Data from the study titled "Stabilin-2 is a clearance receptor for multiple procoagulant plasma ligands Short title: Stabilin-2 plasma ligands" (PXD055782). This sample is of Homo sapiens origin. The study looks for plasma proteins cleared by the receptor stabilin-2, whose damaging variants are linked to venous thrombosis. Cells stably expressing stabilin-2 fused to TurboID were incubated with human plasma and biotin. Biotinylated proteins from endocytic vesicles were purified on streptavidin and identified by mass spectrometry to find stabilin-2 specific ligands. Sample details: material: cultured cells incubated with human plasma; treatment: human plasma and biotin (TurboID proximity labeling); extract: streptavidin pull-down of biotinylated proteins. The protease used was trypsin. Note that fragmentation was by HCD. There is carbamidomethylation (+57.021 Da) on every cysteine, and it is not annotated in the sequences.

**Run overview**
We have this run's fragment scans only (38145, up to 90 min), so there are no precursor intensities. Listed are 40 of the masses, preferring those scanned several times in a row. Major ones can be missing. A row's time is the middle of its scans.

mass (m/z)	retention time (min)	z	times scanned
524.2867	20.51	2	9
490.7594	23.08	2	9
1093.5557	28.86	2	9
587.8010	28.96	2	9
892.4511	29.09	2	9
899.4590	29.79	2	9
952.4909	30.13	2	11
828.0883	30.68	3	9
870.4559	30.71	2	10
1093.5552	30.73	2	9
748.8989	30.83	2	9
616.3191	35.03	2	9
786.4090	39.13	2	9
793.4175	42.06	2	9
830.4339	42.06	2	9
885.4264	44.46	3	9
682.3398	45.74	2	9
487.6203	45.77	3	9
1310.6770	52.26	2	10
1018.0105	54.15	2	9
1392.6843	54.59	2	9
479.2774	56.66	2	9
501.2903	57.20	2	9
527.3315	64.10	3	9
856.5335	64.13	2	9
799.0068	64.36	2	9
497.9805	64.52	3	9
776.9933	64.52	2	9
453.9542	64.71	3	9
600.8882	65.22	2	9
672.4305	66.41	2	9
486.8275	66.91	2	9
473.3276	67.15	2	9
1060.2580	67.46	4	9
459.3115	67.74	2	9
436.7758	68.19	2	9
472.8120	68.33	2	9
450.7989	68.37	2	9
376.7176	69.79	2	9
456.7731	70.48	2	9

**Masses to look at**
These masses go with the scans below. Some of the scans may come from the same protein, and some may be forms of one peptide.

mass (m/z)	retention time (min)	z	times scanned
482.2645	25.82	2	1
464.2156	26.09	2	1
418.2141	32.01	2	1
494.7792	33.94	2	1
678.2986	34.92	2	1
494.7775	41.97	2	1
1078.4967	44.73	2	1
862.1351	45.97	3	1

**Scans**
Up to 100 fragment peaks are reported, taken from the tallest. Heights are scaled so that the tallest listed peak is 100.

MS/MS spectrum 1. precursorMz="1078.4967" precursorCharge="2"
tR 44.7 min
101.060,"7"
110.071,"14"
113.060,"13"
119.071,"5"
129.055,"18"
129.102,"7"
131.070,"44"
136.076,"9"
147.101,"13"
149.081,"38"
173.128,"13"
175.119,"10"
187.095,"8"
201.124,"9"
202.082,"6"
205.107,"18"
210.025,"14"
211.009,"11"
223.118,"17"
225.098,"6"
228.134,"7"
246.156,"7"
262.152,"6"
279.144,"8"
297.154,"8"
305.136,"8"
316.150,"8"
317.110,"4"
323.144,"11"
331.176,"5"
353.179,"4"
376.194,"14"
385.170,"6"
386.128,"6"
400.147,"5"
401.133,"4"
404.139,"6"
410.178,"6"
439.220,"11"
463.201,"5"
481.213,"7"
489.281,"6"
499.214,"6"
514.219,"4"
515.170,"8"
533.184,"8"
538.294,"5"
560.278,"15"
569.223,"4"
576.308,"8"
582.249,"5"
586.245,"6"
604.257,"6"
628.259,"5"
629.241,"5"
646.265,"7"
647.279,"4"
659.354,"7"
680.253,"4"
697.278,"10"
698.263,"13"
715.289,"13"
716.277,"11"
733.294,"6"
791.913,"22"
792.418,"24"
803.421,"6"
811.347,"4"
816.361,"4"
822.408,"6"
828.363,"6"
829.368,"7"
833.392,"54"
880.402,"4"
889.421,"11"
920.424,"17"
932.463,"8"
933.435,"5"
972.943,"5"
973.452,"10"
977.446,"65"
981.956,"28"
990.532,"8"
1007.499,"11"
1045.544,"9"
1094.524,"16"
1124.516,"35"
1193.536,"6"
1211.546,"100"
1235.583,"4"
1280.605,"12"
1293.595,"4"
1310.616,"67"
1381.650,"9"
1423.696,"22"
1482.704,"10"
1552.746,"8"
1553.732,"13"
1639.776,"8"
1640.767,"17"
Interpretation: SIDSNSEIVSFGSPCSINSR
ID confidence: very strong
Identified fragments: 173.13 = a2, 175.12 = y1, 201.12 = b2, 202.08 = internal SN, 228.13 = internal IN, 262.15 = y2, 316.15 = b3, 317.11 = internal DSN, 376.19 = y3, 385.17 = b4-18, 404.14 = internal DSNS, 489.28 = y4, 499.21 = b5-18, 576.31 = y5, 586.25 = b6-18, 604.26 = b6, 715.29 = b7-18, 716.28 = b7-17, 733.29 = b7, 816.36 = y7-17, 833.39 = y7, 920.42 = y8, 977.45 = y9, 1124.52 = y10, 1193.54 = y11-18, 1211.55 = y11, 1293.60 = y12-17, 1310.62 = y12, 1423.70 = y13, 1552.75 = y14, 1639.78 = y15

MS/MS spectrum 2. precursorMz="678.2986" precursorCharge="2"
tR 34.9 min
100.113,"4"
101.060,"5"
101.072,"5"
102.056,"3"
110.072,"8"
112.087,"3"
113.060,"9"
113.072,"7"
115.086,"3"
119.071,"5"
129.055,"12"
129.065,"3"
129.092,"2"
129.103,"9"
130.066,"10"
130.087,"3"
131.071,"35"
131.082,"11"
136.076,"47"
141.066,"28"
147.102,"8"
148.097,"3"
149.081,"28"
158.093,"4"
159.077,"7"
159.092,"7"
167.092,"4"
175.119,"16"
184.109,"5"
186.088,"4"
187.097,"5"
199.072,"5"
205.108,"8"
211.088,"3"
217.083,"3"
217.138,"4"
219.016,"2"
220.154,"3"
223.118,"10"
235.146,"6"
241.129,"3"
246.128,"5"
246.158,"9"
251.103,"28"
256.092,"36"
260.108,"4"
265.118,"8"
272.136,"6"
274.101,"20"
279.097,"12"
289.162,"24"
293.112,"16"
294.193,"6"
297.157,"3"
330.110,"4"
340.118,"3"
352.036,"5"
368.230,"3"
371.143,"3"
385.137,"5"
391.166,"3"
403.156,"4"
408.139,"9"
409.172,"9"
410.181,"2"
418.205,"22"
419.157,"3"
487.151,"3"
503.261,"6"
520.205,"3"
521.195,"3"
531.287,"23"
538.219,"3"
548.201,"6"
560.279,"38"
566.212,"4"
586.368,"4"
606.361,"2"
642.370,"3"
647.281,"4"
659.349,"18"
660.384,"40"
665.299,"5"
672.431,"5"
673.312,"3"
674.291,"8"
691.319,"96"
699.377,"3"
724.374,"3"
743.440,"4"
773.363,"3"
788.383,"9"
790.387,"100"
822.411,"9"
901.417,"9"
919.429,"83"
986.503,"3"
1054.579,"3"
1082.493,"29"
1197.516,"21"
Interpretation: GTDYEVCIENR
ID confidence: very strong
Identified fragments: 102.06 = immonium E, 112.09 = immonium R-17, 131.08 = a2, 136.08 = immonium Y, 141.07 = b2-18, 158.09 = y1-17, 159.08 = b2, 175.12 = y1, 199.07 = internal TD-18, 217.08 = internal TD, 251.10 = internal DY-28, 256.09 = b3-18, 260.11 = internal VC, 265.12 = internal YE-28, 272.14 = y2-17, 274.10 = b3, 279.10 = internal DY, 289.16 = y2, 293.11 = internal YE, 408.14 = internal DYE, 418.21 = y3, 419.16 = b4-18, 531.29 = y4, 548.20 = b5-18, 566.21 = b5, 673.31 = y5-18, 674.29 = y5-17, 691.32 = y5, 773.36 = y6-17, 790.39 = y6, 901.42 = y7-18, 919.43 = y7, 1082.49 = y8, 1197.52 = y9

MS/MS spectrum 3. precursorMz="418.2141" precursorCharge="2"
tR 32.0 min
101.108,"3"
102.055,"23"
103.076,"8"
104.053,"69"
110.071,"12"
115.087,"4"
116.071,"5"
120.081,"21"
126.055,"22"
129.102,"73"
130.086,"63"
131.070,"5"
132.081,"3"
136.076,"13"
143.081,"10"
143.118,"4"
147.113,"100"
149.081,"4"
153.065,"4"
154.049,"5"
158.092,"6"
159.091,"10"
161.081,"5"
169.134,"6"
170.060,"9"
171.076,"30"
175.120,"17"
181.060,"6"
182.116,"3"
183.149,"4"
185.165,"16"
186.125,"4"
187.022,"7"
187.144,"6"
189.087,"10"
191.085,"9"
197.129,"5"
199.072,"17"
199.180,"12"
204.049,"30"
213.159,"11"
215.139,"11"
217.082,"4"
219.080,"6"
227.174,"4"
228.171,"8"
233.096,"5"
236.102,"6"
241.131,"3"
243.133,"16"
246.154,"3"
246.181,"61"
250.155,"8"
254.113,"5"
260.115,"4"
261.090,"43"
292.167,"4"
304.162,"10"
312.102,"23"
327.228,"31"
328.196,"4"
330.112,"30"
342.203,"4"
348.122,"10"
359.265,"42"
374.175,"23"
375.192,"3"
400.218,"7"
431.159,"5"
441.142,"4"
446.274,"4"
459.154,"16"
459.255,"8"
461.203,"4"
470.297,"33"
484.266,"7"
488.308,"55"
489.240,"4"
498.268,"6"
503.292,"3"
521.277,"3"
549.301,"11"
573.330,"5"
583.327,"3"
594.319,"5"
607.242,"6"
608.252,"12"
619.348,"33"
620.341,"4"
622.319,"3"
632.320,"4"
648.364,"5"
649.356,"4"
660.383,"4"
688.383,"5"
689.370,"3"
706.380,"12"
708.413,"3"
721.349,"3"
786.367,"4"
Interpretation: ESMELVK
ID confidence: very strong
Identified fragments: 101.11 = immonium K, 102.06 = a1, 104.05 = immonium M, 129.10 = y1-18, 130.09 = y1-17, 147.11 = y1, 185.17 = internal LV-28, 189.09 = a2, 191.09 = internal SM-28, 199.07 = b2-18, 213.16 = internal LV, 215.14 = internal EL-28, 217.08 = b2, 219.08 = internal SM, 228.17 = y2-18, 233.10 = internal ME-28, 243.13 = internal EL, 246.18 = y2, 261.09 = internal ME, 330.11 = b3-18, 342.20 = internal ELV, 348.12 = b3, 359.27 = y3, 374.18 = internal MEL, 459.15 = b4-18, 461.20 = internal SMEL, 470.30 = y4-18, 488.31 = y4, 619.35 = y5, 706.38 = y6

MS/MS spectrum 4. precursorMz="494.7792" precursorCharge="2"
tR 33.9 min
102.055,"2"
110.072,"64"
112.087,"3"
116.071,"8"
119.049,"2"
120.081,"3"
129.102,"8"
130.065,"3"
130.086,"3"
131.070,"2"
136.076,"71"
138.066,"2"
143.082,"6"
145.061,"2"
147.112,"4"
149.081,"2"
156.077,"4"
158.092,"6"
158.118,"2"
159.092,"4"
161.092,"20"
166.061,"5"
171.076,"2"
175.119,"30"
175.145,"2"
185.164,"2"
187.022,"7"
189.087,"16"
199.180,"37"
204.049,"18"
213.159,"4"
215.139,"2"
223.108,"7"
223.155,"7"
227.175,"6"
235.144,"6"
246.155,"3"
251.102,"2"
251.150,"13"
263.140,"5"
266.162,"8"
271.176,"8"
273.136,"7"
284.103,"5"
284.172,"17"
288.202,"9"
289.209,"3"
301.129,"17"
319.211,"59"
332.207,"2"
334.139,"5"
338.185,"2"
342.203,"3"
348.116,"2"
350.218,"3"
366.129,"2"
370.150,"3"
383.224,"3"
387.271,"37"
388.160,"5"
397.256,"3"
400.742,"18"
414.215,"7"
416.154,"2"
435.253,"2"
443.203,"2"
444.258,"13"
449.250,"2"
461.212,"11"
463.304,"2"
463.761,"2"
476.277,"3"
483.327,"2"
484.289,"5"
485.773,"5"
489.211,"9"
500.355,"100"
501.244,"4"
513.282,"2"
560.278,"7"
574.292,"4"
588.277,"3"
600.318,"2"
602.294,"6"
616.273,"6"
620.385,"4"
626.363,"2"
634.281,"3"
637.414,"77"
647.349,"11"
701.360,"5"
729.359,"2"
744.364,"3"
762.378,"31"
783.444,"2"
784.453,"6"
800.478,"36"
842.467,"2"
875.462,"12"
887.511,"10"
Interpretation: TSYHLVLR
ID confidence: strong
Identified fragments: 110.07 = immonium H, 112.09 = immonium R-17, 136.08 = immonium Y, 158.09 = y1-17, 161.09 = a2, 171.08 = b2-18, 175.12 = y1, 185.16 = internal LV-28, 189.09 = b2, 213.16 = internal LV, 223.11 = internal SY-28, 223.16 = internal HL-28, 251.10 = internal SY, 251.15 = internal HL, 271.18 = y2-17, 273.14 = internal YH-28, 288.20 = y2, 301.13 = internal YH, 319.21 = y5^2+, 334.14 = b3-18, 350.22 = internal HLV, 370.15 = internal SYH-18, 387.27 = y3, 388.16 = internal SYH, 400.74 = y6^2+, 414.22 = internal YHL, 435.25 = y7-18^2+, 444.26 = y7^2+, 461.21 = a4, 463.30 = internal HLVL, 483.33 = y4-17, 485.77 = parent-18^2+, 489.21 = b4, 500.36 = y4, 501.24 = internal SYHL, 513.28 = internal YHLV, 602.29 = b5, 620.39 = y5-17, 637.41 = y5, 701.36 = b6, 783.44 = y6-17, 800.48 = y6, 887.51 = y7

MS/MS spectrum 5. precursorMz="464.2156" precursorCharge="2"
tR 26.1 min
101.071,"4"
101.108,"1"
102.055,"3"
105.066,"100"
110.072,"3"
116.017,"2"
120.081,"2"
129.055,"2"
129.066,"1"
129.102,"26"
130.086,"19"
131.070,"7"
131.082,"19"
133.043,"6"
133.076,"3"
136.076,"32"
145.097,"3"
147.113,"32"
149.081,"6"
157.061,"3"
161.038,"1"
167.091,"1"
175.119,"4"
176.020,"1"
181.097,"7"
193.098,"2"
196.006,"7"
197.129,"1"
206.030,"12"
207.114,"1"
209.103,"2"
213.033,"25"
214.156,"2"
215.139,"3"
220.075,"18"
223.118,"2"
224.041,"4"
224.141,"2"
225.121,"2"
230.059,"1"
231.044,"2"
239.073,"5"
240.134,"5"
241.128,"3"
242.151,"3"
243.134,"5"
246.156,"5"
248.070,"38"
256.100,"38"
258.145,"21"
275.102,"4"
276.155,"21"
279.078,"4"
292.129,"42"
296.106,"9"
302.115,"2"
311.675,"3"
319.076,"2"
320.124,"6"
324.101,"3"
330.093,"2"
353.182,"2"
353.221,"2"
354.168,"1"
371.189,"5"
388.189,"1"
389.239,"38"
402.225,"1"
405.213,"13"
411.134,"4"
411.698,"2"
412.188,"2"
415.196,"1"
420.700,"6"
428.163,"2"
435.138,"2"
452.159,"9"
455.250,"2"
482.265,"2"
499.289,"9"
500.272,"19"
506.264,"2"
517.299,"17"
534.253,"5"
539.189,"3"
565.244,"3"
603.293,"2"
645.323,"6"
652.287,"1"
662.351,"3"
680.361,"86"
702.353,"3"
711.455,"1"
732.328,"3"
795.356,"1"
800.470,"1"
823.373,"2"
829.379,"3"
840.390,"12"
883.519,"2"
Interpretation: SCYQLEK
ID confidence: very strong
Identified fragments: 101.07 = immonium Q, 101.11 = immonium K, 102.06 = immonium E, 129.10 = y1-18, 130.09 = y1-17, 133.04 = immonium C(cam), 136.08 = immonium Y, 147.11 = y1, 214.16 = internal QL-28, 215.14 = internal LE-28, 220.08 = a2, 225.12 = internal LE-18, 230.06 = b2-18, 242.15 = internal QL, 243.13 = internal LE, 248.07 = b2, 258.15 = y2-18, 276.16 = y2, 292.13 = internal YQ, 296.11 = internal CY-28, 324.10 = internal CY, 389.24 = y3, 405.21 = internal YQL, 411.13 = b3, 411.70 = y6-18^2+, 412.19 = y6-17^2+, 420.70 = y6^2+, 452.16 = internal CYQ, 499.29 = y4-18, 500.27 = y4-17, 517.30 = y4, 534.25 = internal YQLE, 539.19 = b4, 565.24 = internal CYQL, 662.35 = y5-18, 680.36 = y5, 823.37 = y6-17, 840.39 = y6

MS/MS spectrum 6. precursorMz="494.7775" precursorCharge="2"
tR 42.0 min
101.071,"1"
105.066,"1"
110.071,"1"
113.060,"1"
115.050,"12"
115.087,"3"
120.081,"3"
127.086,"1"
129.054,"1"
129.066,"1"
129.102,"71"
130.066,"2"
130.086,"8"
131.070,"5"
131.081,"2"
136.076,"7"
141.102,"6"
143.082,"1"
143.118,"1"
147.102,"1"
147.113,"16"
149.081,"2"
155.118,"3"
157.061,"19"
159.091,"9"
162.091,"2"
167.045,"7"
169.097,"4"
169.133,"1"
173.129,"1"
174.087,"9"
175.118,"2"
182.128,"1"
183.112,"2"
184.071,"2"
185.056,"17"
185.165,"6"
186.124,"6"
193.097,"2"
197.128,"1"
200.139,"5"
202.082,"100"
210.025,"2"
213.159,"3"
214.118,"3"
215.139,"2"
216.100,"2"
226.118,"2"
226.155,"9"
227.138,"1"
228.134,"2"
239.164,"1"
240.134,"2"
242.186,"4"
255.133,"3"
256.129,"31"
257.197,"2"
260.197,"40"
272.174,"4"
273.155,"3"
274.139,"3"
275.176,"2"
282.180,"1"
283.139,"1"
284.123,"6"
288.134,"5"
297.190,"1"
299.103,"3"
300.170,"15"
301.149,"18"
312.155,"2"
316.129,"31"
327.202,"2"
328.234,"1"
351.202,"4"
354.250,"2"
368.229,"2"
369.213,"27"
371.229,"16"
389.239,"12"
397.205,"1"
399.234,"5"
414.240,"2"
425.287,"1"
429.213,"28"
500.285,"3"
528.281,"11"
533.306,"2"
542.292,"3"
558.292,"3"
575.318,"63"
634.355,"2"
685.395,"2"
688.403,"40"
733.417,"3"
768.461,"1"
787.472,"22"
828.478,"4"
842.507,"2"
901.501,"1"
Interpretation: SNVIWEIK
ID confidence: very strong
Identified fragments: 129.10 = y1-18, 130.09 = y1-17, 147.11 = y1, 159.09 = immonium W, 174.09 = a2, 184.07 = b2-18, 185.06 = b2-17, 185.17 = internal VI-28, 186.12 = internal NV-28, 202.08 = b2, 213.16 = internal VI, 214.12 = internal NV, 242.19 = y2-18, 260.20 = y2, 272.17 = internal IW-28, 273.16 = a3, 283.14 = b3-18, 284.12 = b3-17, 288.13 = internal WE-28, 300.17 = internal IW, 301.15 = b3, 316.13 = internal WE, 327.20 = internal NVI, 371.23 = y3-18, 389.24 = y3, 397.21 = b4-17, 429.21 = internal IWE, 528.28 = internal VIWE, 558.29 = y4-17, 575.32 = y4, 688.40 = y5, 787.47 = y6

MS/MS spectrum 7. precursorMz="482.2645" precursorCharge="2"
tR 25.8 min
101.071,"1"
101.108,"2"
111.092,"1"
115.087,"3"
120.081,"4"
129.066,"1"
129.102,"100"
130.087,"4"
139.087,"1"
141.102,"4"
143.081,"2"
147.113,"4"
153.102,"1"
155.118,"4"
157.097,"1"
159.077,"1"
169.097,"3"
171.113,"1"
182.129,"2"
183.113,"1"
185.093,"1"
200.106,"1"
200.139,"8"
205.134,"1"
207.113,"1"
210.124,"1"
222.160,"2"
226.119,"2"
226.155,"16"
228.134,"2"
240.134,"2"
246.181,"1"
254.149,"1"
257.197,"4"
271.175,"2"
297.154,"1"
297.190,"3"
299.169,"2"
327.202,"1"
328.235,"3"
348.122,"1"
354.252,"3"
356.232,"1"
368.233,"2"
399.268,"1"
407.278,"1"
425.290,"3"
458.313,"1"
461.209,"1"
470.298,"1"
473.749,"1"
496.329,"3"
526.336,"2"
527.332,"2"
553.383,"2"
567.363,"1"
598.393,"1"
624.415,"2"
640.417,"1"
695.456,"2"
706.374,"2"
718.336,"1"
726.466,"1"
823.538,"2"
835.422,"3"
Compared with scan 3, this peptide measures about 128.10 Da heavier. Shared peaks include that scan's y1, y2 and y6.
Interpretation: KESMELVK
ID confidence: strong
Identified fragments: 101.11 = a1, 129.10 = y1-18, 130.09 = y1-17, 147.11 = y1, 240.13 = b2-18, 246.18 = y2, 470.30 = y4-18, 473.75 = parent-17^2+, 706.37 = y6, 718.34 = b6, 835.42 = y7

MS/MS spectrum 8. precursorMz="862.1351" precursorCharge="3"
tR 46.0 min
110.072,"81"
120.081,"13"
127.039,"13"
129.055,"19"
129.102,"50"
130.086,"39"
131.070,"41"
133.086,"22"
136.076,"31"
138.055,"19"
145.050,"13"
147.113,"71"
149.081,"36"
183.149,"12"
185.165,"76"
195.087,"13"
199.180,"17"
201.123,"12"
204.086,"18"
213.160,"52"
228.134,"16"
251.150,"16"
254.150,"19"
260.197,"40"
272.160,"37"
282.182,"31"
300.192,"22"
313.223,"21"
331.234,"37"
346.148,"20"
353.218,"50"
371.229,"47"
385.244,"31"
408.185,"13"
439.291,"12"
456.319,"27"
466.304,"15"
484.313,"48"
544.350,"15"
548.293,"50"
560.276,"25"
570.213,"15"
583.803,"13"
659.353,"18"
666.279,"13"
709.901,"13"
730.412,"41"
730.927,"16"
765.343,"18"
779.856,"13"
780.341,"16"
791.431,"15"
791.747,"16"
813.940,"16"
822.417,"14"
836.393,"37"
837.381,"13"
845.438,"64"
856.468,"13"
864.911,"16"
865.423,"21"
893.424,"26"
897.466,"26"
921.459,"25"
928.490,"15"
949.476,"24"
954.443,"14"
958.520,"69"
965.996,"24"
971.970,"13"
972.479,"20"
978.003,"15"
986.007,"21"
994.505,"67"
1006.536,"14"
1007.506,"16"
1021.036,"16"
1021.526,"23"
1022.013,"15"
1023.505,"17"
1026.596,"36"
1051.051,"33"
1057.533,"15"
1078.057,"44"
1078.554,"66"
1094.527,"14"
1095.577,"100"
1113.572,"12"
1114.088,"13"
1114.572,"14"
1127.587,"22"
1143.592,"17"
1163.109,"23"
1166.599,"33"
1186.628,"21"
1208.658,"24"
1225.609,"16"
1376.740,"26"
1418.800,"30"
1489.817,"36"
Interpretation: VLSALIGHTNCPLIHLDGENVAIK
ID confidence: very strong
Identified fragments: 110.07 = immonium H, 129.10 = y1-18, 130.09 = y1-17, 147.11 = y1, 185.17 = a2, 195.09 = internal GH, 201.12 = internal LS, 213.16 = b2, 251.15 = internal IH, 254.15 = internal LSA-18, 260.20 = y2, 272.16 = internal LSA, 282.18 = b3-18, 300.19 = b3, 313.22 = y3-18, 331.23 = y3, 353.22 = b4-18, 371.23 = b4, 385.24 = internal LSAL, 456.32 = a5, 466.30 = b5-18, 484.31 = b5, 544.35 = y5, 548.29 = y10^2+, 583.80 = b11^2+, 709.90 = y13^2+, 730.41 = y7, 813.94 = b15^2+, 845.44 = y8, 856.47 = parent-17^3+, 897.47 = y16^2+, 958.52 = y9, 966.00 = y17^2+, 994.51 = y18^2+, 1021.04 = b19^2+, 1051.05 = y19^2+, 1078.06 = b20^2+, 1078.55 = y10-17, 1095.58 = y10, 1127.59 = b21^2+, 1163.11 = b22^2+, 1166.60 = b11, 1186.63 = y22^2+, 1208.66 = y11, 1376.74 = b13, 1418.80 = y13, 1489.82 = b14

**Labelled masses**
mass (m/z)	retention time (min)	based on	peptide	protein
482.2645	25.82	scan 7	KESMELVK	LIFR
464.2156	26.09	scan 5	SCYQLEK	LIFR
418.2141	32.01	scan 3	ESMELVK	LIFR
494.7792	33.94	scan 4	TSYHLVLR	LIFR
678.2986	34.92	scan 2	GTDYEVCIENR	LIFR
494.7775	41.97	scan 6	SNVIWEIK	LIFR
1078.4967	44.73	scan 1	SIDSNSEIVSFGSPCSINSR	LIFR
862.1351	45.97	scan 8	VLSALIGHTNCPLIHLDGENVAIK	LIFR

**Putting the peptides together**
- Scans 1, 2, 3, 4, 5, 6, 7 and 8: 8 peptides of Leukemia inhibitory factor receptor (LIFR, P42702). These scans cover residues 76-86, 89-95, 168-175, 179-186, 277-300, 805-812 and 1047-1066 of its 1097 residues.